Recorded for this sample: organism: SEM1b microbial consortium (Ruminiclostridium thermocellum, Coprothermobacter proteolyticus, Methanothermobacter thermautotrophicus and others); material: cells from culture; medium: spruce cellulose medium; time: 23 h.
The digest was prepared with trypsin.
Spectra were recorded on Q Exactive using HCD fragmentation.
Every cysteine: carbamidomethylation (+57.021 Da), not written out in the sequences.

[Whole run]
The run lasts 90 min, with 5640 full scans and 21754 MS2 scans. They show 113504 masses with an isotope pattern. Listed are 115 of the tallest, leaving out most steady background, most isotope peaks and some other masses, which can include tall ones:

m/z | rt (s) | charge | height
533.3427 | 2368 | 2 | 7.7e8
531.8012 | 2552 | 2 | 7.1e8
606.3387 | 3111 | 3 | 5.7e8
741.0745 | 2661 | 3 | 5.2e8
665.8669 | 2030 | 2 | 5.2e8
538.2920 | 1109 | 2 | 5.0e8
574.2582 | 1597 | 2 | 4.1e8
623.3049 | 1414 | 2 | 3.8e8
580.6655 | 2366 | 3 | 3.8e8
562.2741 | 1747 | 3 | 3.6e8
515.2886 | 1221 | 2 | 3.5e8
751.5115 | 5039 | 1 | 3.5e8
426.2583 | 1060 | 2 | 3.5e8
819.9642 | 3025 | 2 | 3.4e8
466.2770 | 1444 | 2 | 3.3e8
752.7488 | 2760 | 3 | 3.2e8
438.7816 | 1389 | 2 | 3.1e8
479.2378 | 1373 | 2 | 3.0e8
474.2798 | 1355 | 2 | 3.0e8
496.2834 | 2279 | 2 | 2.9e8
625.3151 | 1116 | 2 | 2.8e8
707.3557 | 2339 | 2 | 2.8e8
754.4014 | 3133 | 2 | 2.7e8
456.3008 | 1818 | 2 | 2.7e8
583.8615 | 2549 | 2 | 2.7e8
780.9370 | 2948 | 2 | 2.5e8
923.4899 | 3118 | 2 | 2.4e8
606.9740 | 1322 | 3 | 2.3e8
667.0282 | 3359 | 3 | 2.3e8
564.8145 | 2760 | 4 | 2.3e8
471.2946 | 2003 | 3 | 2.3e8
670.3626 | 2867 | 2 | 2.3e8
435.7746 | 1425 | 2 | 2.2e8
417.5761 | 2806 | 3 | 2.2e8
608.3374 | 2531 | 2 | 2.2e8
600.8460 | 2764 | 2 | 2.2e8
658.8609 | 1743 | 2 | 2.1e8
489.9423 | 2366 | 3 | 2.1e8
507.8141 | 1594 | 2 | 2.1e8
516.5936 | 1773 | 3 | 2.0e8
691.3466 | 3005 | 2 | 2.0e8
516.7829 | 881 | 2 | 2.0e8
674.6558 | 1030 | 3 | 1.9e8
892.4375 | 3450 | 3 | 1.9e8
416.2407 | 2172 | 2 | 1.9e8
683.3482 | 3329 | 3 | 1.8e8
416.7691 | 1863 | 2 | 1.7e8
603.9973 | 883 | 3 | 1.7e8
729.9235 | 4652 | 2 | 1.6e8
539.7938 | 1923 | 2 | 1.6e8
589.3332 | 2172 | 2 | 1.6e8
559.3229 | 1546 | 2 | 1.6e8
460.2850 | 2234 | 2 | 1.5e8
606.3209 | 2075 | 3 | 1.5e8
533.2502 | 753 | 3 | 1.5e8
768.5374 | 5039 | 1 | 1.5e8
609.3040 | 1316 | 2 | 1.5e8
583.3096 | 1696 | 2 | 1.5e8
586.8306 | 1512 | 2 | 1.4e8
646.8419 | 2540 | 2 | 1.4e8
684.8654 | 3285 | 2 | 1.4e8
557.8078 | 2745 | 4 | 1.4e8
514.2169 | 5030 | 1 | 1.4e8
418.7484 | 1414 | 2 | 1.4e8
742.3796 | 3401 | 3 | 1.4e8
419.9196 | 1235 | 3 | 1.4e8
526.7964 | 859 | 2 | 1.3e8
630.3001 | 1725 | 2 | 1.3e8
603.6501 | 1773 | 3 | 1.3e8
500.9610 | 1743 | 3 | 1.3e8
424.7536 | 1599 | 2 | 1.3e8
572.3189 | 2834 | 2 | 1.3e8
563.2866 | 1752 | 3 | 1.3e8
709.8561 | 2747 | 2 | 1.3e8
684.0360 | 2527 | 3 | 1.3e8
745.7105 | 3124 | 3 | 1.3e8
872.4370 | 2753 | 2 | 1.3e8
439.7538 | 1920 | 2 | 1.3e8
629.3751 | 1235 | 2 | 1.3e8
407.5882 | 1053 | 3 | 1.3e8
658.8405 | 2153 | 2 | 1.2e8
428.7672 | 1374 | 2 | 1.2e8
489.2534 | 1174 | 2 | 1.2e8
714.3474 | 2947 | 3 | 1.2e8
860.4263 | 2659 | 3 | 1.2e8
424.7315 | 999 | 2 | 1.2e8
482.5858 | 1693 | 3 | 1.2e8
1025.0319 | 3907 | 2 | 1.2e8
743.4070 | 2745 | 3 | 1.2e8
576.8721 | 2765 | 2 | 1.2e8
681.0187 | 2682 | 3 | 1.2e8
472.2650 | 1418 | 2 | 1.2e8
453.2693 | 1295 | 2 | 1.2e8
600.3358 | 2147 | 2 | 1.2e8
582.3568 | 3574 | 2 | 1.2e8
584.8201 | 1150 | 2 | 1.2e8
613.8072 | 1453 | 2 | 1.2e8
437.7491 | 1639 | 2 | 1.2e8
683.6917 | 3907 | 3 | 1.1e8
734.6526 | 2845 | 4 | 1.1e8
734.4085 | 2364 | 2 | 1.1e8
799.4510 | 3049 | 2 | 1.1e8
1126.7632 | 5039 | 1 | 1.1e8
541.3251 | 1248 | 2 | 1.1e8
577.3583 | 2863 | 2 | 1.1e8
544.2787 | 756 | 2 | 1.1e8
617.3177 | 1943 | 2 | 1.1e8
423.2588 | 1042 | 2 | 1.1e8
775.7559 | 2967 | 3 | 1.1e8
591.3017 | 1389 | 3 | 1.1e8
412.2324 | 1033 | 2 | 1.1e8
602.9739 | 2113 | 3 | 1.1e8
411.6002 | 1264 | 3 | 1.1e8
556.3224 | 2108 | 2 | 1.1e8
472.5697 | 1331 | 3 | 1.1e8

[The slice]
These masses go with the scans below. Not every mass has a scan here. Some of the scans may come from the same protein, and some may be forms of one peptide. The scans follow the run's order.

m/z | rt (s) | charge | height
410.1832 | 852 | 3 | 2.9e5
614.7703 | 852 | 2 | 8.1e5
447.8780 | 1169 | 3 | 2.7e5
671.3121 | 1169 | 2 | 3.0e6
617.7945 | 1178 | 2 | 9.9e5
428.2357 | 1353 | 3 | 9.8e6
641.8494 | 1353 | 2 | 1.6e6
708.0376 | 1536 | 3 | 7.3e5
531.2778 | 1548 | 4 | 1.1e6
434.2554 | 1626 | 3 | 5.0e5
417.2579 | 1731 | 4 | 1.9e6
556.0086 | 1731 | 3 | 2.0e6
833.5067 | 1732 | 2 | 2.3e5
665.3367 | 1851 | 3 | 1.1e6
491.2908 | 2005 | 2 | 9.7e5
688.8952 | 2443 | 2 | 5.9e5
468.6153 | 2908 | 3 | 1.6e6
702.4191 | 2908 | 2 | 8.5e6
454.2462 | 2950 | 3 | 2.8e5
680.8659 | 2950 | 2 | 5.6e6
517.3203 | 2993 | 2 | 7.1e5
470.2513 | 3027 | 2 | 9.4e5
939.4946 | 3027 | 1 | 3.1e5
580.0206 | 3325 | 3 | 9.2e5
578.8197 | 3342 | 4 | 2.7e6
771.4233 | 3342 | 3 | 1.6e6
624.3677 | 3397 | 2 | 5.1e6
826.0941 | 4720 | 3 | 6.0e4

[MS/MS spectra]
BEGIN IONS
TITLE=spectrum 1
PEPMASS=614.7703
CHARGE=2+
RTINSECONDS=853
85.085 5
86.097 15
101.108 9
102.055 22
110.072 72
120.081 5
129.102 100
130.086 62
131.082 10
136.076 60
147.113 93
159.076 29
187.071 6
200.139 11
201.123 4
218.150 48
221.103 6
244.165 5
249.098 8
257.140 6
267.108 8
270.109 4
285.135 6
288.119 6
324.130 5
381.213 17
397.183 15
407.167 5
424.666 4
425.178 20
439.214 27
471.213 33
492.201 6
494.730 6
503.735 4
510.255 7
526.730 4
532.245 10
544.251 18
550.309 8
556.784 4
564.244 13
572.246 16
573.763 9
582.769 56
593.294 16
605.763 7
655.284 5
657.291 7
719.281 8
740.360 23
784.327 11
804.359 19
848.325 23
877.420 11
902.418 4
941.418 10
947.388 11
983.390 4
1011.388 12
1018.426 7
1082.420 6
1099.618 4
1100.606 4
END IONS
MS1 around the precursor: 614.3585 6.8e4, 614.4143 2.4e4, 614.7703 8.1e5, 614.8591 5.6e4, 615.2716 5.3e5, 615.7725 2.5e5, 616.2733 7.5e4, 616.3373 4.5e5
Ion assignments:
147.113  y1 +K
218.150  y2 +A
381.213  y3 +Y
510.255  y4 +E
657.291  y5 +M[Oxidation]
804.359  y6 +F
941.418  y7 +H
471.213  y7^2
564.244  y9^2 +GE
159.076  b2 +TG
288.119  b3 +E
425.178  b4 +H
572.246  b5 +F
719.281  b6 +M[Oxidation]
848.325  b7 +E
424.666  b7^2
1011.388  b8 +Y
1082.420  b9 +A
129.102  y1-H2O
130.086  y1-NH3
200.139  y2-H2O
201.123  y2-NH3
593.294  y5-CH4SO
740.360  y6-CH4SO
877.420  y7-CH4SO
439.214  y7-CH4SO^2
526.730  y8-H2O^2
532.245  y9-CH4SO^2
270.109  b3-H2O
407.167  b4-H2O
655.284  b6-CH4SO
784.327  b7-CH4SO
947.388  b8-CH4SO
1018.426  b9-CH4SO
131.082  a2
397.183  a4
544.251  a5
983.390  a8
582.769  prec-CH4SO^2
605.763  prec-H2O^2
187.071  internal GE
249.098  internal EH-H2O
257.140  internal HF-CO
267.108  internal EH
285.135  internal HF
324.130  internal GEH
101.108  imm(K)
102.055  imm(E)
110.072  imm(H)
120.081  imm(F)
136.076  imm(Y)
Peptide call: TGEHFM[Oxidation]EYAK
Estimated confidence: near certain, 99%

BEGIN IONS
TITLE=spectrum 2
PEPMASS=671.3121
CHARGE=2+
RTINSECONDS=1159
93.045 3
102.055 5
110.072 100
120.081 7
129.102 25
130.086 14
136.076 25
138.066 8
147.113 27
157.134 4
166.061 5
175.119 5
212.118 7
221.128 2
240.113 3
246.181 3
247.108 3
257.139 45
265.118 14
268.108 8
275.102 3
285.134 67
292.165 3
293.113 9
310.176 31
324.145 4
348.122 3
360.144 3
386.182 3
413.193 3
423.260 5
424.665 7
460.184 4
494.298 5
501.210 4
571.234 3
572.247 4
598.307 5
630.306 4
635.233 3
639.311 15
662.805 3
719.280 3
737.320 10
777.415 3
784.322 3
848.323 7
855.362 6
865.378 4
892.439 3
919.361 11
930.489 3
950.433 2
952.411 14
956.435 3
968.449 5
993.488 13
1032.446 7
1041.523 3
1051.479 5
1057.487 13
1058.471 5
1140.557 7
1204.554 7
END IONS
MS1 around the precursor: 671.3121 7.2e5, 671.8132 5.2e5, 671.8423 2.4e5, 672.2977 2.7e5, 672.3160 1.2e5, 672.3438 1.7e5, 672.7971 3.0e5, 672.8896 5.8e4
Ion assignments:
147.113  y1 +K
310.176  y2 +Y
423.260  y3 +I
494.298  y4 +A
956.435  y8
1057.487  y9 +T
1204.554  y10 +F
285.134  b2 +HF
386.182  b3 +T
501.210  b4 +D
572.247  b5 +A
719.280  b6 +M[Oxidation]
360.144  b6^2
848.323  b7 +E
424.665  b7^2
919.361  b8 +A
460.184  b8^2
1032.446  b9 +I
129.102  y1-H2O
130.086  y1-NH3
292.165  y2-H2O
777.415  y7-CH4SO
892.439  y8-CH4SO
993.488  y9-CH4SO
1140.557  y10-CH4SO
784.322  b7-CH4SO
855.362  b8-CH4SO
968.449  b9-CH4SO
257.139  a2
639.311  prec-CH4SO^2
348.122  internal AM[Oxidation]E
102.055  imm(E)
110.072  imm(H)
120.081  imm(F)
136.076  imm(Y)
Peptide call: HFTDAM[Oxidation]EAIYK
Estimated confidence: near certain, 99%

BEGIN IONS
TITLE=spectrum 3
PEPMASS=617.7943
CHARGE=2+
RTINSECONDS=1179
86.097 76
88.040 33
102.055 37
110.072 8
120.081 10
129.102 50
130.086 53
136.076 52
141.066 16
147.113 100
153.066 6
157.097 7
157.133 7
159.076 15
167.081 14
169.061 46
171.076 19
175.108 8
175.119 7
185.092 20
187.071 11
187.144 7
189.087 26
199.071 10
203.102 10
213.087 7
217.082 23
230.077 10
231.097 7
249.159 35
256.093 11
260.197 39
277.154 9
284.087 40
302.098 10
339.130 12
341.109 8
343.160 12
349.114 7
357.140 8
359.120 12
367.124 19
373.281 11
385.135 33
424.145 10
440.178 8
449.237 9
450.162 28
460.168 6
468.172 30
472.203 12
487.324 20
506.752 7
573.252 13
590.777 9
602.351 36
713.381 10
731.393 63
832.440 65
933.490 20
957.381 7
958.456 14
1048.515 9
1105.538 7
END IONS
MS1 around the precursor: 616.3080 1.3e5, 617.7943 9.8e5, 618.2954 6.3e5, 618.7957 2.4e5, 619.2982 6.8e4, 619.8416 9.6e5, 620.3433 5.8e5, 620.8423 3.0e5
Ion assignments:
147.113  y1 +K
260.197  y2 +I
373.281  y3 +L
487.324  y4 +N
602.351  y5 +D
731.393  y6 +E
832.440  y7 +T
933.490  y8 +T
1048.515  y9 +D
1105.538  y10 +G
187.071  b2 +EG
302.098  b3 +D
129.102  y1-H2O
130.086  y1-NH3
713.381  y6-H2O
169.061  b2-H2O
284.087  b3-H2O
385.135  b4-H2O
957.381  b9-H2O
102.055  a1
159.076  a2
175.108  internal TT-CO
185.092  internal TT-H2O
189.087  internal DT-CO
199.071  internal DT-H2O
203.102  internal TT
213.087  internal TE-H2O
217.082  internal DT
230.077  internal DN
231.097  internal TE
341.109  internal EDN-H2O
343.160  internal DNL
359.120  internal EDN
460.168  internal TEDN
472.203  internal EDNL
86.097  imm(L/I)
88.040  imm(D)
Peptide call: EGDTTEDNLIK
Estimated confidence: near certain, 99%

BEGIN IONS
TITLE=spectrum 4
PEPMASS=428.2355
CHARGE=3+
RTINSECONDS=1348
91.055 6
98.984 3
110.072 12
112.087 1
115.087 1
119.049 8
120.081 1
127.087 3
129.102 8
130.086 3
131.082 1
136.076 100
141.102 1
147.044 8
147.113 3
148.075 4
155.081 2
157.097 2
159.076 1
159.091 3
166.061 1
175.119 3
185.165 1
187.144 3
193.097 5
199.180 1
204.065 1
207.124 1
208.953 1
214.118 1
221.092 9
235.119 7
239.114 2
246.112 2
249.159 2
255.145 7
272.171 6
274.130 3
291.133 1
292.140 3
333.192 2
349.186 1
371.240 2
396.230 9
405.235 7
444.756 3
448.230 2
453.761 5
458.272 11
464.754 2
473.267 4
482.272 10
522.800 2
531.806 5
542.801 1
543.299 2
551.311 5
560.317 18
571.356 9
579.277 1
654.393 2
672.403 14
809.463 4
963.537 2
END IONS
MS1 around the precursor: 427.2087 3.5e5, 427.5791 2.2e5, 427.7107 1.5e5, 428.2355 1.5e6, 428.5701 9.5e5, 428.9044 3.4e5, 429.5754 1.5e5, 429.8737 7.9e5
Ion assignments:
175.119  y1 +R
272.171  y2 +P
371.240  y3 +V
458.272  y4 +S
571.356  y5 +I
672.403  y6 +T
809.463  y7 +H
405.235  y7^2
453.761  y8^2 +P
963.537  y9 +G
482.272  y9^2
531.806  y10^2 +V
560.317  y11^2 +G
221.092  b2 +YG
255.145  y2-NH3
654.393  y6-H2O
396.230  y7-H2O^2
444.756  y8-H2O^2
473.267  y9-H2O^2
522.800  y10-H2O^2
551.311  y11-H2O^2
193.097  a2
127.087  internal GP-CO
129.102  internal GV-CO
155.081  internal GP
157.097  internal GV
207.124  internal PH-CO
214.118  internal GVG
235.119  internal PH
239.114  internal HT
292.140  internal GPH
110.072  imm(H)
112.087  imm(R-NH3)
136.076  imm(Y)
Peptide call: YGVGPHTISVPR
Estimated confidence: near certain, 99%

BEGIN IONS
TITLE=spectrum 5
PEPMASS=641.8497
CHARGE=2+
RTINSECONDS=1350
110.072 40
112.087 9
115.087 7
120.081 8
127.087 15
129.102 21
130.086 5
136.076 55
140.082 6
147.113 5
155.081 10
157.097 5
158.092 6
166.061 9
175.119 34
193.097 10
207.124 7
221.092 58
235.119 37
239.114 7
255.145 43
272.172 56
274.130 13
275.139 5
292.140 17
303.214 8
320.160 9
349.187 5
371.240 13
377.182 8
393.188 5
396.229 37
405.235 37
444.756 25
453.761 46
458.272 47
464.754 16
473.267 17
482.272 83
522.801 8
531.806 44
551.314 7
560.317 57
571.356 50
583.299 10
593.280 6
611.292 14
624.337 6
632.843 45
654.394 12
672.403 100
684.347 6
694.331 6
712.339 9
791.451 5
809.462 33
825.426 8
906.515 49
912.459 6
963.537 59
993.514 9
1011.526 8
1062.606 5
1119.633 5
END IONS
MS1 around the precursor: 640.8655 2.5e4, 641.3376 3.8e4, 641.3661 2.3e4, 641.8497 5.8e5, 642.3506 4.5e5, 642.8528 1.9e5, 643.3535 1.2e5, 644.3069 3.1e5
Same neutral mass as scan 4, at another charge and at about the same time. The peaks in common include scan 4's y6, y7, y7^2, y8^2, y9, y9^2, y10^2 and y11^2.
Ion assignments:
175.119  y1 +R
272.172  y2 +P
371.240  y3 +V
458.272  y4 +S
571.356  y5 +I
672.403  y6 +T
809.462  y7 +H
405.235  y7^2
906.515  y8 +P
453.761  y8^2
963.537  y9 +G
482.272  y9^2
1062.606  y10 +V
531.806  y10^2
1119.633  y11 +G
560.317  y11^2
221.092  b2 +YG
320.160  b3 +V
377.182  b4 +G
611.292  b6 +PH
712.339  b7 +T
825.426  b8 +I
912.459  b9 +S
1011.526  b10 +V
158.092  y1-NH3
255.145  y2-NH3
654.394  y6-H2O
791.451  y7-H2O
396.229  y7-H2O^2
444.756  y8-H2O^2
473.267  y9-H2O^2
522.801  y10-H2O^2
551.314  y11-H2O^2
593.280  b6-H2O
694.331  b7-H2O
993.514  b10-H2O
193.097  a2
349.187  a4
583.299  a6
684.347  a7
632.843  prec-H2O^2
127.087  internal GP-CO
129.102  internal GV-CO
155.081  internal GP
157.097  internal GV
207.124  internal PH-CO
235.119  internal PH
239.114  internal HT
292.140  internal GPH
393.188  internal GPHT
110.072  imm(H)
112.087  imm(R-NH3)
136.076  imm(Y)
Peptide call: YGVGPHTISVPR
Estimated confidence: near certain, 99%

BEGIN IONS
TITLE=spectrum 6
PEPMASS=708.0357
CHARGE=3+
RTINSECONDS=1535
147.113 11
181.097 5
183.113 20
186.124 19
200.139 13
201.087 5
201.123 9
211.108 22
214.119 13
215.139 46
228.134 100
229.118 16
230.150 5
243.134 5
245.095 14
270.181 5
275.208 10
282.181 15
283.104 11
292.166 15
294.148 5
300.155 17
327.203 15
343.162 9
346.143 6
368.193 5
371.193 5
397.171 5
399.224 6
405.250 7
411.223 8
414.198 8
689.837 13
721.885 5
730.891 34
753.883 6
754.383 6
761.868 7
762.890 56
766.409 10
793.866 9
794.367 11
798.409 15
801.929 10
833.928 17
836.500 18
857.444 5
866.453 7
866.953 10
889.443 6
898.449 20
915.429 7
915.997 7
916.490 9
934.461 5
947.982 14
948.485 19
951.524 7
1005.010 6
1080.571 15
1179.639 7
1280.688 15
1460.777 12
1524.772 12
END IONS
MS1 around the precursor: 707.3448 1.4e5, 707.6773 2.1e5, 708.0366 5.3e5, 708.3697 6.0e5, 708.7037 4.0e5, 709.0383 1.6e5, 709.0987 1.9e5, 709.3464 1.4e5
Ion assignments:
147.113  y1 +K
275.208  y2 +K
836.500  y6
951.524  y7 +D
1080.571  y8 +E
1179.639  y9 +V
1280.688  y10 +T
1524.772  y12 +PM[Oxidation]
762.890  y12^2
798.409  y13^2 +A
833.928  y14^2 +A
898.449  y15^2 +E
947.982  y16^2 +V
1005.010  y17^2 +N
228.134  b2 +IN
327.203  b3 +V
1460.777  y12-CH4SO
730.891  y12-CH4SO^2
753.883  y12-H2O^2
754.383  y12-NH3^2
766.409  y13-CH4SO^2
801.929  y14-CH4SO^2
866.453  y15-CH4SO^2
889.443  y15-H2O^2
211.108  b2-NH3
200.139  a2
183.113  internal TV-H2O
186.124  internal NV-CO
201.087  internal EA
201.123  internal TV
214.119  internal NV
215.139  internal EL-CO
229.118  internal VE
243.134  internal EL
245.095  internal PM[Oxidation]
300.155  internal VEA
343.162  internal NVE
346.143  internal PM[Oxidation]T
371.193  internal VEAA
414.198  internal NVEA
866.953  y15-CH4SO^2 13C
948.485  y16^2 13C
Peptide call: INVEAAPM[Oxidation]TVEDYRELKK
Estimated confidence: near certain, 99%

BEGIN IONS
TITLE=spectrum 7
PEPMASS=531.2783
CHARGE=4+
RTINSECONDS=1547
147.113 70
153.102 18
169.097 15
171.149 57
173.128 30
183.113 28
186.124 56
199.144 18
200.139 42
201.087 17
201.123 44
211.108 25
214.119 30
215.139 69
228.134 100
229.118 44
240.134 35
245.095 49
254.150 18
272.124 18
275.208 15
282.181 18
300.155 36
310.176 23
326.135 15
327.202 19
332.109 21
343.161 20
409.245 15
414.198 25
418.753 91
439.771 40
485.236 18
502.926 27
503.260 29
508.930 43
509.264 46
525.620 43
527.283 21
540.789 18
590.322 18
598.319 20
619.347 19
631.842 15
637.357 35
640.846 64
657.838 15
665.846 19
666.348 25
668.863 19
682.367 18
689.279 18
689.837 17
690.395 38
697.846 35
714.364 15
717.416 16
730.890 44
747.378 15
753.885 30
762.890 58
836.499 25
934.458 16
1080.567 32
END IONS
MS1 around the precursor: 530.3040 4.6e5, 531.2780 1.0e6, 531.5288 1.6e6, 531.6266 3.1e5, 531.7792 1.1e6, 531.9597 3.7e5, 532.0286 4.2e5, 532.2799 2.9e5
The same neutral mass as scan 6, in a different charge state and at about the same time. The peaks in common include that scan's b2, b3, y1, y2, y6, y8 and y12^2.
Ion assignments:
147.113  y1 +K
275.208  y2 +K
836.499  y6
418.753  y6^2
1080.567  y8 +ED
540.789  y8^2
590.322  y9^2 +V
640.846  y10^2 +T
714.364  y11^2 +M[Oxidation]
762.890  y12^2 +P
508.930  y12^3
228.134  b2 +IN
327.202  b3 +V
527.283  b5 +EA
598.319  b6 +A
631.842  y10-H2O^2
682.367  y11-CH4SO^2
730.890  y12-CH4SO^2
753.885  y12-H2O^2
211.108  b2-NH3
310.176  b3-NH3
200.139  a2
240.134  internal AAP
272.124  internal EAA
300.155  internal VEA
343.161  internal NVE
414.198  internal NVEA
689.279  internal PM[Oxidation]TVED
509.264  y12^3 13C
Peptide call: INVEAAPM[Oxidation]TVEDYRELKK
Estimated confidence: near certain, 99%

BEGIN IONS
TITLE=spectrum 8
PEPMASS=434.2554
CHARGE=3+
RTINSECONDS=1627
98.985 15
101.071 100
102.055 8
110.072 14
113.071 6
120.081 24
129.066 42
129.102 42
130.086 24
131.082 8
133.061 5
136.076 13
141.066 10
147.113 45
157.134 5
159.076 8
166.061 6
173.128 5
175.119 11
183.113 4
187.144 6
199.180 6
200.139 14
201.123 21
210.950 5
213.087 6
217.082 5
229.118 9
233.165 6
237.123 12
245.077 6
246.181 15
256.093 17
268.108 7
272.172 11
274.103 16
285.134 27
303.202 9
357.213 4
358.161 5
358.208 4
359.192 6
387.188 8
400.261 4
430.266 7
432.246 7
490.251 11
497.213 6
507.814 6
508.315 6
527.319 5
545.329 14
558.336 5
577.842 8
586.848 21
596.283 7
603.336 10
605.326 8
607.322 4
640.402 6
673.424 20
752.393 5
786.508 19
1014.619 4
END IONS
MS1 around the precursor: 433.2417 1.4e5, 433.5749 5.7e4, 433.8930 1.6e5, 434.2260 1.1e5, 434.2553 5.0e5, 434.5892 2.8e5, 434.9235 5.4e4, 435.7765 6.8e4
Ion assignments: no ion series assigned
Peptide call: no peptide assigned

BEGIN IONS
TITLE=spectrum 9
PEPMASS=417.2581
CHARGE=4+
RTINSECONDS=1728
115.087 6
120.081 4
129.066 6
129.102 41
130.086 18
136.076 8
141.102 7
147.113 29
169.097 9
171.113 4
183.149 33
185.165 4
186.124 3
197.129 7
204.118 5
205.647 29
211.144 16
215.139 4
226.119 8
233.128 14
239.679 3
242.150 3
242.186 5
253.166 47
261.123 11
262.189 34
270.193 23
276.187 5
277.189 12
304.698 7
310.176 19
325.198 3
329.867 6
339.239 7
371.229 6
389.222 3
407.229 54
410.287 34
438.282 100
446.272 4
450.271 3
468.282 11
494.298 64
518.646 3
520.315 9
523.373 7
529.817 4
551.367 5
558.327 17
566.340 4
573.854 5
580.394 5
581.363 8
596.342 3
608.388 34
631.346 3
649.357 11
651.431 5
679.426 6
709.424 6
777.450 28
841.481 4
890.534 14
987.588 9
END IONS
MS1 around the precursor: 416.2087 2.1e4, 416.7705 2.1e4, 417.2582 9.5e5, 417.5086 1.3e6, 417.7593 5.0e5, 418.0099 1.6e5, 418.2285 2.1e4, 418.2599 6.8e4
Ion assignments:
147.113  y1 +K
310.176  y2 +Y
407.229  y3 +P
204.118  y3^2
520.315  y4 +I
649.357  y5 +E
777.450  y6 +K
890.534  y7 +L
987.588  y8 +P
494.298  y8^2
329.867  y8^3
529.817  y9^2 +A
558.327  y10^2 +G
270.193  b2 +LR
438.282  b4 +PA
551.367  b5 +L
276.187  b5^2
608.388  b6 +G
304.698  b6^2
679.426  b7 +A
573.854  b11^2
129.102  y1-H2O
130.086  y1-NH3
631.346  y5-H2O
253.166  b2-NH3
410.287  a4
523.373  a5
580.394  a6
651.431  a7
129.066  internal GA
141.102  internal PA-CO
169.097  internal PA
171.113  internal LG
183.149  internal PL-CO
211.144  internal PL
226.119  internal GAP
233.128  internal PY-CO
242.150  internal ALG
242.186  internal LK
261.123  internal PY
325.198  internal RPA
339.239  internal PLK
371.229  internal LKE
468.282  internal PLKE
581.363  internal PLKEI
136.076  imm(Y)
Peptide call: LRPALGAPLKEIPYK
Estimated confidence: near certain, 99%

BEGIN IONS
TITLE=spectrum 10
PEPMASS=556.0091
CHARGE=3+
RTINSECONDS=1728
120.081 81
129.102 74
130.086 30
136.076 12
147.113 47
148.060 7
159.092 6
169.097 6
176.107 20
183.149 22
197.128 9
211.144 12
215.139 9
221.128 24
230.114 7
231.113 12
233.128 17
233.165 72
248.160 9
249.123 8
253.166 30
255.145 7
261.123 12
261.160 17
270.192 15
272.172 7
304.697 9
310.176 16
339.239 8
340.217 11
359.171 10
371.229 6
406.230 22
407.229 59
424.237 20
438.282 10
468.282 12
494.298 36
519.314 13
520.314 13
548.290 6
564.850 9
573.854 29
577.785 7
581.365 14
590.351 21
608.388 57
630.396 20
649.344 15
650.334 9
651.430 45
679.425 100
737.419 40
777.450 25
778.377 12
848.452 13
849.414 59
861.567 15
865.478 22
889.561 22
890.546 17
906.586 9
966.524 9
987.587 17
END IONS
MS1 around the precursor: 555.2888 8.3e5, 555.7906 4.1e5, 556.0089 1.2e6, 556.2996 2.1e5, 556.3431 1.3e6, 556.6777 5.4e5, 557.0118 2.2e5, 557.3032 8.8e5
Same neutral mass as scan 9, at another charge and at about the same time. Recurring here: scan 9's b11^2, y1, y2, y3, y4, y6, y8 and y8^2.
Ion assignments:
147.113  y1 +K
310.176  y2 +Y
407.229  y3 +P
520.314  y4 +I
777.450  y6 +KE
987.587  y8 +PL
494.298  y8^2
270.192  b2 +LR
438.282  b4 +PA
608.388  b6 +LG
304.697  b6^2
679.425  b7 +A
340.217  b7^2
889.561  b9 +PL
573.854  b11^2 +KE
630.396  b12^2 +I
129.102  y1-H2O
130.086  y1-NH3
253.166  b2-NH3
564.850  b11-H2O^2
651.430  a7
861.567  a9
169.097  internal PA
183.149  internal PL-CO
211.144  internal PL
233.128  internal PY-CO
261.123  internal PY
339.239  internal PLK
371.229  internal LKE
468.282  internal PLKE
581.365  internal PLKEI
136.076  imm(Y)
Peptide call: LRPALGAPLKEIPYK
Estimated confidence: near certain, 99%

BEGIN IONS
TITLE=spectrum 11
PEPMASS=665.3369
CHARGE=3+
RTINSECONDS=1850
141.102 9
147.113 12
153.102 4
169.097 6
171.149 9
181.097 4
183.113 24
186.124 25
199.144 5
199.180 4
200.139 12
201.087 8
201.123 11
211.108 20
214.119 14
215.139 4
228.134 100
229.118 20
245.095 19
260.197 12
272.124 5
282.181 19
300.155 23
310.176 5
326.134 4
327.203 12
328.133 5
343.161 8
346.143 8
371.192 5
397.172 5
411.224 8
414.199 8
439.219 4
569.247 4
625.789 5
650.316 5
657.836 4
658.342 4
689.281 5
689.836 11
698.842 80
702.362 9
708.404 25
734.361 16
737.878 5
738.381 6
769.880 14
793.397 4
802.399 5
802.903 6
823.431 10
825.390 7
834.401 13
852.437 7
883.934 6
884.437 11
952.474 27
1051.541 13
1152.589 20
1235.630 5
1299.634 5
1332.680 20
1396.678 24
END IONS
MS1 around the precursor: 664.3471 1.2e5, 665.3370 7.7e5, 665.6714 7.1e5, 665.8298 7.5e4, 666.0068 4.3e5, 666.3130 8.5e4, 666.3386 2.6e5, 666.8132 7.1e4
Relative to scan 7, this peptide measures about 128.10 Da lighter. Recurring here: that scan's b2, b3 and y1. Moved by the same mass, divided by the ion's charge: scan 7's y6 to 708.404 (y5 here), y8 to 952.474 (y7 here), y11^2 to 650.316 (y10^2 here), y12^2 to 698.842 (y11^2 here).
Ion assignments:
147.113  y1 +K
260.197  y2 +L
708.404  y5 +YRE
823.431  y6 +D
952.474  y7 +E
1051.541  y8 +V
1152.589  y9 +T
1299.634  y10 +M[Oxidation]
650.316  y10^2
1396.678  y11 +P
698.842  y11^2
734.361  y12^2 +A
769.880  y13^2 +A
834.401  y14^2 +E
883.934  y15^2 +V
228.134  b2 +IN
327.203  b3 +V
1235.630  y10-CH4SO
1332.680  y11-CH4SO
689.836  y11-H2O^2
702.362  y12-CH4SO^2
737.878  y13-CH4SO^2
802.399  y14-CH4SO^2
211.108  b2-NH3
310.176  b3-NH3
439.219  b4-NH3
200.139  a2
141.102  internal AP-CO
169.097  internal AP
183.113  internal TV-H2O
186.124  internal NV-CO
201.087  internal EA
201.123  internal TV
214.119  internal NV
229.118  internal VE
245.095  internal PM[Oxidation]
272.124  internal EAA
300.155  internal VEA
328.133  internal PM[Oxidation]T-H2O
343.161  internal NVE
346.143  internal PM[Oxidation]T
371.192  internal VEAA
414.199  internal NVEA
689.281  internal PM[Oxidation]TVED
738.381  y13-CH4SO^2 13C
802.903  y14-CH4SO^2 13C
884.437  y15^2 13C
Peptide call: INVEAAPM[Oxidation]TVEDYRELK
Estimated confidence: near certain, 99%

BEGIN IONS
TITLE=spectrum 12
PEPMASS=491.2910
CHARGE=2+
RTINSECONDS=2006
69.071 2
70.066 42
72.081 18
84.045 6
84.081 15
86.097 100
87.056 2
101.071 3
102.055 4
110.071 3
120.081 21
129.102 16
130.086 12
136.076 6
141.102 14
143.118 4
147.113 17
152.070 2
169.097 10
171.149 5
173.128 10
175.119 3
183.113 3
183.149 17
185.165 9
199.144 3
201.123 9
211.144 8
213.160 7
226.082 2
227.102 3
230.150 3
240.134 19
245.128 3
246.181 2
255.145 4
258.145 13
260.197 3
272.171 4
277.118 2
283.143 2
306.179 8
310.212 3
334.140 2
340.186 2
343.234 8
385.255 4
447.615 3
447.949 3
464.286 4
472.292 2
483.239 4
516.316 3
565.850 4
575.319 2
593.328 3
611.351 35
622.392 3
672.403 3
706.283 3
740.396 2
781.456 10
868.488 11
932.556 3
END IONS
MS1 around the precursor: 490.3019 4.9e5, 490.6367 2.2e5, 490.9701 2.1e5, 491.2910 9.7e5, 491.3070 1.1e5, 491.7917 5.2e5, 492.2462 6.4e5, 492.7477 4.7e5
Ion assignments:
175.119  y1 +R
272.171  y2 +P
385.255  y3 +I
611.351  y5 +PE
306.179  y5^2
781.456  y7 +GL
868.488  y8 +S
201.123  b2 +IS
258.145  b3 +G
255.145  y2-NH3
183.113  b2-H2O
240.134  b3-H2O
173.128  a2
230.150  a3
183.149  internal LP-CO
211.144  internal LP
227.102  internal PE
340.186  internal LPE
70.066  imm(P)
84.045  imm(E-H2O)
86.097  imm(L/I)
102.055  imm(E)
Peptide call: ISGLPEIPR
Estimated confidence: near certain, 99%

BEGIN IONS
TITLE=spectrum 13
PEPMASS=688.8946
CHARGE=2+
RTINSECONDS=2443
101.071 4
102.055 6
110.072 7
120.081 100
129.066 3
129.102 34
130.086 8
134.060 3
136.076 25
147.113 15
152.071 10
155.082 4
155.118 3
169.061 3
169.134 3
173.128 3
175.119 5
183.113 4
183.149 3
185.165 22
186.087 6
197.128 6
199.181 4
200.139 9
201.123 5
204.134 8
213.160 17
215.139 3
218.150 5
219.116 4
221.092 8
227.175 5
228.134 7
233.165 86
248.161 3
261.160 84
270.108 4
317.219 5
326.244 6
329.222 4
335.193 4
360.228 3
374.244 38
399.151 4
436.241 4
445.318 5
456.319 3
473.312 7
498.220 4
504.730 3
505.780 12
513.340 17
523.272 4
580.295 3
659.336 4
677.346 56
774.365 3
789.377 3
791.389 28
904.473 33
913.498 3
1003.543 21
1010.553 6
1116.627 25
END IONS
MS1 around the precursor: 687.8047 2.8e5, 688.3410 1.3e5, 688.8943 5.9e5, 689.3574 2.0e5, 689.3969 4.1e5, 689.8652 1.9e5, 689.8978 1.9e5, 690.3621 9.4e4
Ion assignments:
147.113  y1 +K
248.161  y2 +T
335.193  y3 +S
436.241  y4 +T
523.272  y5 +S
580.295  y6 +G
677.346  y7 +P
791.389  y8 +N
904.473  y9 +I
1003.543  y10 +V
1116.627  y11 +L
261.160  b2 +FI
374.244  b3 +L
473.312  b4 +V
129.102  y1-H2O
130.086  y1-NH3
659.336  y7-H2O
774.365  y8-NH3
233.165  a2
445.318  a4
155.082  internal PG
185.165  internal LV-CO
199.181  internal IL-CO
200.139  internal IN-CO
213.160  internal LV
227.175  internal IL
228.134  internal IN
326.244  internal ILV
120.081  imm(F)
Peptide call: FILVINPGSTSTK
Estimated confidence: near certain, 99%

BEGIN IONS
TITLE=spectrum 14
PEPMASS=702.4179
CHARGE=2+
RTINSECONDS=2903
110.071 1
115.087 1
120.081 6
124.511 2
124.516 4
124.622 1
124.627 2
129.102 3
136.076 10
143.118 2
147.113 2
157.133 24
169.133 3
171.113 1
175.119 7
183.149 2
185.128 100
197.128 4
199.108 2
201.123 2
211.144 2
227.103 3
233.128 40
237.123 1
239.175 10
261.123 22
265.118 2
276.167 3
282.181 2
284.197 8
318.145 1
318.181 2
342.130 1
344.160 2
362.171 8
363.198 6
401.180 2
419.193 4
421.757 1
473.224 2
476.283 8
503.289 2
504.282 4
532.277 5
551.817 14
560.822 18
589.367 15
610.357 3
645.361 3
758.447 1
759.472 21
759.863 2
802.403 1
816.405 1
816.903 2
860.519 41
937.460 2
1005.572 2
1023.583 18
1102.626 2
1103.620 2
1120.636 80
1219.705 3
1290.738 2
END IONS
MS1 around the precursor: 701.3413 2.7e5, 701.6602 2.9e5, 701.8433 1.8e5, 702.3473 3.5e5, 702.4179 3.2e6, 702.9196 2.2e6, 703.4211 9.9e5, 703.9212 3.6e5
Ion assignments:
175.119  y1 +R
276.167  y2 +T
363.198  y3 +S
476.283  y4 +L
589.367  y5 +I
759.472  y7 +GI
860.519  y8 +T
1023.583  y9 +Y
1120.636  y10 +P
560.822  y10^2
1219.705  y11 +V
610.357  y11^2
1290.738  y12 +A
185.128  b2 +IA
284.197  b3 +V
645.361  b6 +PYT
421.757  y8-H2O^2
1005.572  y9-H2O
503.289  y9-H2O^2
1102.626  y10-H2O
551.817  y10-H2O^2
157.133  a2
143.118  internal AV-CO
169.133  internal VP-CO
171.113  internal AV
197.128  internal VP
201.123  internal LS
233.128  internal PY-CO
237.123  internal YT-CO
261.123  internal PY
265.118  internal YT
344.160  internal PYT-H2O
362.171  internal PYT
419.193  internal PYTG
532.277  internal PYTGI
136.076  imm(Y)
1103.620  y10-H2O 13C
Peptide call: IAVPYTGIILSTR
Estimated confidence: near certain, 99%

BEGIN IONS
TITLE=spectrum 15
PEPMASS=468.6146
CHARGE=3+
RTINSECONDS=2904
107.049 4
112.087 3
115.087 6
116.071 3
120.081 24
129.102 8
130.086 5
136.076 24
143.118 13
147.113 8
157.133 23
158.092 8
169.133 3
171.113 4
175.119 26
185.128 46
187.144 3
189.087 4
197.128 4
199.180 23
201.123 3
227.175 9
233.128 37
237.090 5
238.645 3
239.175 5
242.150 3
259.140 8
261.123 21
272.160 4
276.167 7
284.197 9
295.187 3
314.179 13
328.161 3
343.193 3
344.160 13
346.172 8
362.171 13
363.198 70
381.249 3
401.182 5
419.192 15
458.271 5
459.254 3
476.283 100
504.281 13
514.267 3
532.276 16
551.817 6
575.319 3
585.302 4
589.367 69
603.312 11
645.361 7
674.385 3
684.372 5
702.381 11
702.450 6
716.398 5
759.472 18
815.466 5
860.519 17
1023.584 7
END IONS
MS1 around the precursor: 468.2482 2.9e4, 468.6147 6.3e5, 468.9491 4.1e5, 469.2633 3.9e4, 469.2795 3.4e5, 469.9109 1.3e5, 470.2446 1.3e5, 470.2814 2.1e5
Same neutral mass as scan 14, in a different charge state and at about the same time. The peaks in common include that scan's y1, y2, y3, y4, y5, y7, y8 and y9.
Ion assignments:
175.119  y1 +R
276.167  y2 +T
363.198  y3 +S
476.283  y4 +L
238.645  y4^2
589.367  y5 +I
295.187  y5^2
702.450  y6 +I
759.472  y7 +G
860.519  y8 +T
1023.584  y9 +Y
185.128  b2 +IA
284.197  b3 +V
381.249  b4 +P
645.361  b6 +YT
702.381  b7 +G
815.466  b8 +I
158.092  y1-NH3
259.140  y2-NH3
346.172  y3-NH3
458.271  y4-H2O
459.254  y4-NH3
551.817  y10-H2O^2
684.372  b7-H2O
157.133  a2
674.385  a7
143.118  internal AV-CO
169.133  internal VP-CO
171.113  internal AV
189.087  internal ST
197.128  internal VP
199.180  internal II-CO
201.123  internal LS
227.175  internal II
233.128  internal PY-CO
261.123  internal PY
272.160  internal TGI
344.160  internal PYT-H2O
362.171  internal PYT
419.192  internal PYTG
532.276  internal PYTGI
112.087  imm(R-NH3)
136.076  imm(Y)
Peptide call: IAVPYTGIILSTR
Estimated confidence: near certain, 99%

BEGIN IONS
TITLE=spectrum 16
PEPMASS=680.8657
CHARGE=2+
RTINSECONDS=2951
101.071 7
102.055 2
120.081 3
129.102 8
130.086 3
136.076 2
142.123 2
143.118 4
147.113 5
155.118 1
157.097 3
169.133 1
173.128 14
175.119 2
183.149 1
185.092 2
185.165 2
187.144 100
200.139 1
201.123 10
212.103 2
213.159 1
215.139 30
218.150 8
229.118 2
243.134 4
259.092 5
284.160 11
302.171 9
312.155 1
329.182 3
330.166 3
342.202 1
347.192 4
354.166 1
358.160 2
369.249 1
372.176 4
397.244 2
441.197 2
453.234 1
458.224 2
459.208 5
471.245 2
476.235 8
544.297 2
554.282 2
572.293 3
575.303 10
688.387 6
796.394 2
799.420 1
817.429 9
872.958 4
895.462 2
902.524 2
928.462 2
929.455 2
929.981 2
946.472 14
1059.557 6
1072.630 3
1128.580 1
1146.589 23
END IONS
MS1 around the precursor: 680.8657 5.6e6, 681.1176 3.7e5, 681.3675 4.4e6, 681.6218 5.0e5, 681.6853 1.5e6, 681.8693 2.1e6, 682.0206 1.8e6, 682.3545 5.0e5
Ion assignments:
147.113  y1 +K
218.150  y2 +A
347.192  y3 +E
476.235  y4 +E
575.303  y5 +V
688.387  y6 +I
817.429  y7 +E
946.472  y8 +E
1059.557  y9 +L
1146.589  y10 +S
215.139  b2 +TL
302.171  b3 +S
544.297  b5 +LE
129.102  y1-H2O
130.086  y1-NH3
200.139  y2-H2O
201.123  y2-NH3
329.182  y3-H2O
330.166  y3-NH3
458.224  y4-H2O
459.208  y4-NH3
799.420  y7-H2O
928.462  y8-H2O
1128.580  y10-H2O
284.160  b3-H2O
397.244  b4-H2O
187.144  a2
185.165  internal IV-CO
213.159  internal IV
229.118  internal VE
243.134  internal LE
259.092  internal EE
342.202  internal EIV
354.166  internal LEE-H2O
358.160  internal VEE
372.176  internal LEE
471.245  internal EEIV
102.055  imm(E)
Peptide call: TLSLEEIVEEAK
Estimated confidence: near certain, 99%

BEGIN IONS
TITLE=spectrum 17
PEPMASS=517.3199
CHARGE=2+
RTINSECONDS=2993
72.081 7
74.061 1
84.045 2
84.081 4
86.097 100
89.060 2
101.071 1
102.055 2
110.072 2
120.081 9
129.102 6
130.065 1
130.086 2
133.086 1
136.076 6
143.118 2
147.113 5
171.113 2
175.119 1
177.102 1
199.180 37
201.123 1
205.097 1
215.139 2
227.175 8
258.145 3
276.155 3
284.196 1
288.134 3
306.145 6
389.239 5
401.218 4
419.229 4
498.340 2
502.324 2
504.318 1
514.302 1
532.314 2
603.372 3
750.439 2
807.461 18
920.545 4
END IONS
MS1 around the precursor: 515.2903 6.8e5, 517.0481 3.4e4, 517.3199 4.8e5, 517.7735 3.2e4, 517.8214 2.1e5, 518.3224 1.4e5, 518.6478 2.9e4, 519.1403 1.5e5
Ion assignments:
147.113  y1 +K
276.155  y2 +E
389.239  y3 +L
502.324  y4 +I
603.372  y5 +T
750.439  y6 +F
807.461  y7 +G
920.545  y8 +L
227.175  b2 +LL
284.196  b3 +G
532.314  b5 +FT
129.102  y1-H2O
130.086  y1-NH3
258.145  y2-H2O
514.302  b5-H2O
199.180  a2
504.318  a5
143.118  internal LG-CO
171.113  internal LG
177.102  internal GF-CO
205.097  internal GF
215.139  internal TI
288.134  internal GFT-H2O
306.145  internal GFT
419.229  internal LGFT
74.061  imm(T)
84.045  imm(E-H2O)
84.081  imm(K-NH3)
86.097  imm(L/I)
102.055  imm(E)
120.081  imm(F)
Peptide call: LLGFTILEK
Estimated confidence: near certain, 99%

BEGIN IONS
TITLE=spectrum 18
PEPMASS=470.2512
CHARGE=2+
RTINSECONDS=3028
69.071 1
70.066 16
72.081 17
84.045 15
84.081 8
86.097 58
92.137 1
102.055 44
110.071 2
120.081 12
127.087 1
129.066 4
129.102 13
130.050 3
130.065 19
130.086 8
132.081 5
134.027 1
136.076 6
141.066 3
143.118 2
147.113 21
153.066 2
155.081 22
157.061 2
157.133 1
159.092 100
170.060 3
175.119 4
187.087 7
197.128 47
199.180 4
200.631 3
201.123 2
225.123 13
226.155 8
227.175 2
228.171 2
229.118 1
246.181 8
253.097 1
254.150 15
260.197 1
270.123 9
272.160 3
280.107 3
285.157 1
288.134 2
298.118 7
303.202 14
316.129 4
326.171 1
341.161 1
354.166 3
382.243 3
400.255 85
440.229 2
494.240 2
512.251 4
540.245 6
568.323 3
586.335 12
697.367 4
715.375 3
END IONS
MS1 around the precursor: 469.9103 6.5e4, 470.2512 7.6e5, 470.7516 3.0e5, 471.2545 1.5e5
Ion assignments:
147.113  y1 +K
246.181  y2 +V
303.202  y3 +G
400.255  y4 +P
200.631  y4^2
586.335  y5 +W
715.375  y6 +E
225.123  b2 +[Gln->pyro-Glu]-QI
354.166  b3 +E
540.245  b4 +W
129.102  y1-H2O
130.086  y1-NH3
228.171  y2-H2O
382.243  y4-H2O
285.157  y5-NH3^2
697.367  y6-H2O
84.045  a1
197.128  a2
326.171  a3
512.251  a4
127.087  internal PG-CO
155.081  internal PG
254.150  internal PGV
288.134  internal EW-CO
298.118  internal EW-H2O
316.129  internal EW
341.161  internal WPG
440.229  internal WPGV
70.066  imm(P)
72.081  imm(V)
84.081  imm(K-NH3)
86.097  imm(L/I)
102.055  imm(E)
159.092  imm(W)
Peptide call: [Gln->pyro-Glu]-QIEWPGVK
Estimated confidence: near certain, 99%

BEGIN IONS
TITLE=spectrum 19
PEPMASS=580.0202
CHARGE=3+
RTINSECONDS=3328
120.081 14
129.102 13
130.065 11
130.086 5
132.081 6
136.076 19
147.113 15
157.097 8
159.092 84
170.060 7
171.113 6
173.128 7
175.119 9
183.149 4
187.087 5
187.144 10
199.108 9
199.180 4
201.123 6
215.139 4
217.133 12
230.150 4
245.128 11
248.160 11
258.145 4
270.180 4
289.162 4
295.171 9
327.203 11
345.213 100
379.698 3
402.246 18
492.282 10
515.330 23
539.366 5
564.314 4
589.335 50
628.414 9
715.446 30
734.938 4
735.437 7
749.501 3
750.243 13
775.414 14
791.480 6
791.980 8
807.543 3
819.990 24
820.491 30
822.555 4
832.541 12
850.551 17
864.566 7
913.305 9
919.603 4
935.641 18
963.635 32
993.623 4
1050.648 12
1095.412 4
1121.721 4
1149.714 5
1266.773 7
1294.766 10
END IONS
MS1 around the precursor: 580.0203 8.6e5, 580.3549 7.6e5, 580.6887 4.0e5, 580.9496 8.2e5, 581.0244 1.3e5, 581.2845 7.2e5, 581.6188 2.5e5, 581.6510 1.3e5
Ion assignments:
147.113  y1 +K
248.160  y2 +T
345.213  y3 +P
492.282  y4 +F
589.335  y5 +P
295.171  y5^2
775.414  y6 +W
734.938  y12^2
791.480  y13^2 +L
819.990  y14^2 +G
157.097  b2 +VG
270.180  b3 +L
539.366  b5 +IR
749.501  b7 +PI
850.551  b8 +T
963.635  b9 +L
1149.714  b10 +W
130.086  y1-NH3
230.150  y2-H2O
327.203  y3-H2O
379.698  y6-NH3^2
832.541  b8-H2O
129.102  a2
822.555  a8
935.641  a9
1121.721  a10
171.113  internal GL
187.144  internal IT-CO
199.108  internal PT
215.139  internal IT
217.133  internal PF-CO
245.128  internal PF
120.081  imm(F)
159.092  imm(W)
791.980  y13^2 13C
820.491  y14^2 13C
Peptide call: VGLIRPITLWPFPTK
Estimated confidence: near certain, 99%
Probably mixed in: M[Oxidation]PCTEDYLSLILNR (3+, m/z 580.95): y1 175.119, y2 289.162, y3 402.246, y4 515.330, y5 628.414, y6 715.446, b6 750.243, b7 913.305

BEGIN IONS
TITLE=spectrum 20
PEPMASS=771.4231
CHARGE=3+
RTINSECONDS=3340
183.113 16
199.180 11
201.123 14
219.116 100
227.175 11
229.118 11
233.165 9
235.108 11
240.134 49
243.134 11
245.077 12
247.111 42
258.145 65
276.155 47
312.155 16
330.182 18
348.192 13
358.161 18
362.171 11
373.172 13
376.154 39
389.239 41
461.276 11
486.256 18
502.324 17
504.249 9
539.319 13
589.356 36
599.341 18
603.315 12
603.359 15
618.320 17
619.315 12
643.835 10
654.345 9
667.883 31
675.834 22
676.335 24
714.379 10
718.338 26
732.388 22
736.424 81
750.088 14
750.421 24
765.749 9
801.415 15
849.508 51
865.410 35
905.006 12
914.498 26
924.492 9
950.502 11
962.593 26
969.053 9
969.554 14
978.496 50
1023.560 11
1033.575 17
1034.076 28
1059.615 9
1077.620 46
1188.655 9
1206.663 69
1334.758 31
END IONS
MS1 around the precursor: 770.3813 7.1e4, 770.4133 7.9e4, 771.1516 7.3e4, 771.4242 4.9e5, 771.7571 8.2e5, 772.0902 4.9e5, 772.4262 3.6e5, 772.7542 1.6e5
Ion assignments:
276.155  y2 +EK
389.239  y3 +L
502.324  y4 +L
589.356  y5 +S
736.424  y6 +F
849.508  y7 +I
962.593  y8 +L
1077.620  y9 +D
539.319  y9^2
1206.663  y10 +E
1334.758  y11 +K
667.883  y11^2
905.006  y15^2
969.053  y16^2 +K
1033.575  y17^2 +E
247.111  b2 +M[Oxidation]V
376.154  b3 +E
504.249  b4 +K
603.315  b5 +V
718.338  b6 +D
865.410  b7 +F
978.496  b8 +I
618.320  b10^2 +KE
675.834  b11^2 +D
258.145  y2-H2O
1059.615  y9-H2O
1188.655  y10-H2O
183.113  b2-CH4SO
312.155  b3-CH4SO
654.345  b6-CH4SO
801.415  b7-CH4SO
914.498  b8-CH4SO
219.116  a2
950.502  a8
750.088  prec-CH4SO^3
765.749  prec-NH3^3
199.180  internal LI-CO
201.123  internal SL
227.175  internal LI
229.118  internal VE
235.108  internal FS
243.134  internal LE
245.077  internal ED
330.182  internal IFS-H2O
348.192  internal IFS
358.161  internal EDL
362.171  internal VDF
373.172  internal KED
461.276  internal LIFS
486.256  internal IKED
676.335  b11^2 13C
750.421  prec-CH4SO^3 13C
969.554  y16^2 13C
1034.076  y17^2 13C
Peptide call: M[Oxidation]VEKVDFIKEDLIFSLLEK
Estimated confidence: near certain, 99%

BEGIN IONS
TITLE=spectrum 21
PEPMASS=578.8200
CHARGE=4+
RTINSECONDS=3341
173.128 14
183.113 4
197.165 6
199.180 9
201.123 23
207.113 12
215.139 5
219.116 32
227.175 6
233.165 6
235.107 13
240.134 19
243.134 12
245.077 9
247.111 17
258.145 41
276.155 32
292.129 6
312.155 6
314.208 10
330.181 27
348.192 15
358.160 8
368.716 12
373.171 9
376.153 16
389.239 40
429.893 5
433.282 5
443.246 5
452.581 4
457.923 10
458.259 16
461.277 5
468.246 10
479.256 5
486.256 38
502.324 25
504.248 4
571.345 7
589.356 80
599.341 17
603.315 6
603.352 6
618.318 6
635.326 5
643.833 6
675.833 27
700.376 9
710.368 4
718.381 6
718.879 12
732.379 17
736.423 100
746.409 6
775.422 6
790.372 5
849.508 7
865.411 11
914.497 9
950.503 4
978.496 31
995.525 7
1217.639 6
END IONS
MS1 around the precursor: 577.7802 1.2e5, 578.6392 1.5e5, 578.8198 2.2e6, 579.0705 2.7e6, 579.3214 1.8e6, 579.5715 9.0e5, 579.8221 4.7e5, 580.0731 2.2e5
Same neutral mass as scan 20, in a different charge state and at about the same time. The peaks in common include that scan's b10^2, b11^2, y2, y3, y4, y5, y6 and y7.
Ion assignments:
276.155  y2 +EK
389.239  y3 +L
502.324  y4 +L
589.356  y5 +S
736.423  y6 +F
368.716  y6^2
849.508  y7 +I
247.111  b2 +M[Oxidation]V
376.153  b3 +E
504.248  b4 +K
603.315  b5 +V
865.411  b7 +DF
978.496  b8 +I
618.318  b10^2 +KE
675.833  b11^2 +D
732.379  b12^2 +L
258.145  y2-H2O
571.345  y5-H2O
183.113  b2-CH4SO
312.155  b3-CH4SO
914.497  b8-CH4SO
219.116  a2
950.503  a8
173.128  internal SL-CO
199.180  internal LI-CO
201.123  internal SL
207.113  internal FS-CO
215.139  internal LE-CO
227.175  internal LI
235.107  internal FS
243.134  internal LE
245.077  internal ED
314.208  internal SLL
330.181  internal IFS-H2O
348.192  internal IFS
358.160  internal EDL
373.171  internal KED
443.246  internal SLLE
461.277  internal LIFS
486.256  internal IKED
Peptide call: M[Oxidation]VEKVDFIKEDLIFSLLEK
Estimated confidence: near certain, 99%

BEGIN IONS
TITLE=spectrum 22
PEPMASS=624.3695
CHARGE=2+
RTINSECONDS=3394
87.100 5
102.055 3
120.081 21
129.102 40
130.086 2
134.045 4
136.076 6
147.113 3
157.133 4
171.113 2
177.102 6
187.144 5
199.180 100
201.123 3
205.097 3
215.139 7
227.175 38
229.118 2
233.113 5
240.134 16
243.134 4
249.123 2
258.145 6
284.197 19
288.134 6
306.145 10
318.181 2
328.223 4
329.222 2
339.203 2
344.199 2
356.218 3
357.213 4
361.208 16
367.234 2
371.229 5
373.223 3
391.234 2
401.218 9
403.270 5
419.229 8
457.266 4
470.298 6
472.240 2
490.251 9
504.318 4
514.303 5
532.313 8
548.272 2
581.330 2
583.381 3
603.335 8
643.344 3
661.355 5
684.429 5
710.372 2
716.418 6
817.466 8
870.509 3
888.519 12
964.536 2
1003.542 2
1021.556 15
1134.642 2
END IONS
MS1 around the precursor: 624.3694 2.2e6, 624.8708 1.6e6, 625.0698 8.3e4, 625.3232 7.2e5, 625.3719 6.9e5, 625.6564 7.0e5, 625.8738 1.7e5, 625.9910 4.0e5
Compared with scan 17, the neutral mass is about 214.10 Da heavier. Recurring here: that scan's b2, b3 and b5. Shifted by that mass: that scan's y1 to 361.208 (y3 here), y2 to 490.251 (y4 here), y3 to 603.335 (y5 here), y4 to 716.418 (y6 here), y5 to 817.466 (y7 here).
Ion assignments:
134.045  y1 +D
233.113  y2 +V
361.208  y3 +K
490.251  y4 +E
603.335  y5 +L
716.418  y6 +I
817.466  y7 +T
964.536  y8 +F
1021.556  y9 +G
1134.642  y10 +L
227.175  b2 +LL
284.197  b3 +G
532.313  b5 +FT
472.240  y4-H2O
1003.542  y9-H2O
514.303  b5-H2O
199.180  a2
504.318  a5
171.113  internal LG
177.102  internal GF-CO
187.144  internal TI-CO
205.097  internal GF
215.139  internal TI
240.134  internal EK-H2O
243.134  internal LE
249.123  internal FT
258.145  internal EK
288.134  internal GFT-H2O
306.145  internal GFT
318.181  internal LGF
328.223  internal TIL
339.203  internal EKV-H2O
356.218  internal ILE
357.213  internal EKV
371.229  internal LEK
419.229  internal LGFT
457.266  internal TILE
470.298  internal LEKV
102.055  imm(E)
120.081  imm(F)
Peptide call: LLGFTILEKVD
Estimated confidence: near certain, 99%

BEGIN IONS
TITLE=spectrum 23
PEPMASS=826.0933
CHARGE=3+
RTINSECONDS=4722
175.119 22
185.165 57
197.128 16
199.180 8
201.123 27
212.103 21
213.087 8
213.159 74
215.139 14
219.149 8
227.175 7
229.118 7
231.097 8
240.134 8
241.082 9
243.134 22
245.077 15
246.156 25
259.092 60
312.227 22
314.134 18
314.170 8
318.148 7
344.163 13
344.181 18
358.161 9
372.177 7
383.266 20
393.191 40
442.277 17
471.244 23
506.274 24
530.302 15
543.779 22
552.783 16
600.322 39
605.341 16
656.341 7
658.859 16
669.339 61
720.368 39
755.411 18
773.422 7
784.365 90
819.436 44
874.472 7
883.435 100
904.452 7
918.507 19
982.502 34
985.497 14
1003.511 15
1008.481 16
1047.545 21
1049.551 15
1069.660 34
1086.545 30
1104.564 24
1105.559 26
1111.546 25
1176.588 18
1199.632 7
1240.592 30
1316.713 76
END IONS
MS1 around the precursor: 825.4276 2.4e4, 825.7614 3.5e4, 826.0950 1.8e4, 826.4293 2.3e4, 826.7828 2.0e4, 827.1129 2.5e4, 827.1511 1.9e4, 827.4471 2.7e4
Ion assignments: no ion series assigned
Peptide call: unidentified

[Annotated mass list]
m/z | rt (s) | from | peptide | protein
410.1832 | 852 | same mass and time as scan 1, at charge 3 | TGEHFM[Oxidation]EYAK | Biotin and thiamin synthesis associated (A3DD60)
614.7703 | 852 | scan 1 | TGEHFM[Oxidation]EYAK | Biotin and thiamin synthesis associated (A3DD60)
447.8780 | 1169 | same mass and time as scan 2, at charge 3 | HFTDAM[Oxidation]EAIYK | Biotin and thiamin synthesis associated (A3DD60)
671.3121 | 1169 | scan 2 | HFTDAM[Oxidation]EAIYK | Biotin and thiamin synthesis associated (A3DD60)
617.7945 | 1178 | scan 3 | EGDTTEDNLIK | Sugar ABC transporter substrate-binding protein (L7VQI8)
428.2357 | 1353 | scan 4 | YGVGPHTISVPR | Biotin and thiamin synthesis associated (A3DD60)
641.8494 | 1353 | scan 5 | YGVGPHTISVPR | Biotin and thiamin synthesis associated (A3DD60)
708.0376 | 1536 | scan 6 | INVEAAPM[Oxidation]TVEDYRELKK | Biotin and thiamin synthesis associated (A3DD60)
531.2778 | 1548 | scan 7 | INVEAAPM[Oxidation]TVEDYRELKK | Biotin and thiamin synthesis associated (A3DD60)
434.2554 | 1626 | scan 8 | unknown | -
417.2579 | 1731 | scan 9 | LRPALGAPLKEIPYK | Biotin and thiamin synthesis associated (A3DD60)
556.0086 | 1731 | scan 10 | LRPALGAPLKEIPYK | Biotin and thiamin synthesis associated (A3DD60)
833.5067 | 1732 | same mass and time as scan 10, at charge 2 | LRPALGAPLKEIPYK | Biotin and thiamin synthesis associated (A3DD60)
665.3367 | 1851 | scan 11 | INVEAAPM[Oxidation]TVEDYRELK | Biotin and thiamin synthesis associated (A3DD60)
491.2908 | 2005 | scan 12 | ISGLPEIPR | buk
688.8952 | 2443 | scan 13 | FILVINPGSTSTK | buk
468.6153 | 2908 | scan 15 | IAVPYTGIILSTR | Biotin and thiamin synthesis associated (A3DD60)
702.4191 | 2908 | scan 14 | IAVPYTGIILSTR | Biotin and thiamin synthesis associated (A3DD60)
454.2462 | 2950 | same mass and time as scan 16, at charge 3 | TLSLEEIVEEAK | Biotin and thiamin synthesis associated (A3DD60)
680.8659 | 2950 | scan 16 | TLSLEEIVEEAK | Biotin and thiamin synthesis associated (A3DD60)
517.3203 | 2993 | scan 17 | LLGFTILEK | CRISPR type III-A/MTUBE-associated RAMP protein Csm5 (A0A1H3DPL7)
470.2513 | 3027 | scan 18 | [Gln->pyro-Glu]-QIEWPGVK | Sugar ABC transporter substrate-binding protein (L7VQI8)
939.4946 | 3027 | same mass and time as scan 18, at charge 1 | [Gln->pyro-Glu]-QIEWPGVK | Sugar ABC transporter substrate-binding protein (L7VQI8)
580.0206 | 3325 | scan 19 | VGLIRPITLWPFPTK | Pyruvate flavodoxin/ferredoxin oxidoreductase domain protein (A3DDS1)
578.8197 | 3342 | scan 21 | M[Oxidation]VEKVDFIKEDLIFSLLEK | Biotin and thiamin synthesis associated (A3DD60)
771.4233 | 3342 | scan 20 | M[Oxidation]VEKVDFIKEDLIFSLLEK | Biotin and thiamin synthesis associated (A3DD60)
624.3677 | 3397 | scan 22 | LLGFTILEKVD | CRISPR type III-A/MTUBE-associated RAMP protein Csm5 (A0A1H3DPL7)
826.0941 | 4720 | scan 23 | unknown | -

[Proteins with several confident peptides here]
- Scans 1, 2, 4, 5, 6, 7, 9, 10, 11, 14, 15, 16, 20 and 21: 9 peptides of Biotin and thiamin synthesis associated (Cthe_0654, A3DD60, Acetivibrio thermocellus). These scans cover residues 1-19, 109-120, 145-155, 162-179, 256-282, 297-309 and 381-390 of its 458 residues.
- Scans 3 and 18: 2 peptides of Sugar ABC transporter substrate-binding protein (Cst_c08340, L7VQI8, Thermoclostridium stercorarium). These scans cover residues 278-285 and 309-319 of its 558 residues.
- Scans 12 and 13: 2 peptides of Probable butyrate kinase (buk, B5Y8N0, Coprothermobacter proteolyticus). These scans cover residues 7-19 and 150-158 of its 366 residues.
- Scans 17 and 22: 2 peptides of CRISPR type III-A/MTUBE-associated RAMP protein Csm5 (SAMN05660923_02726, A0A1H3DPL7, Tepidimicrobium xylanilyticum). These scans cover residues 175-185 of its 186 residues.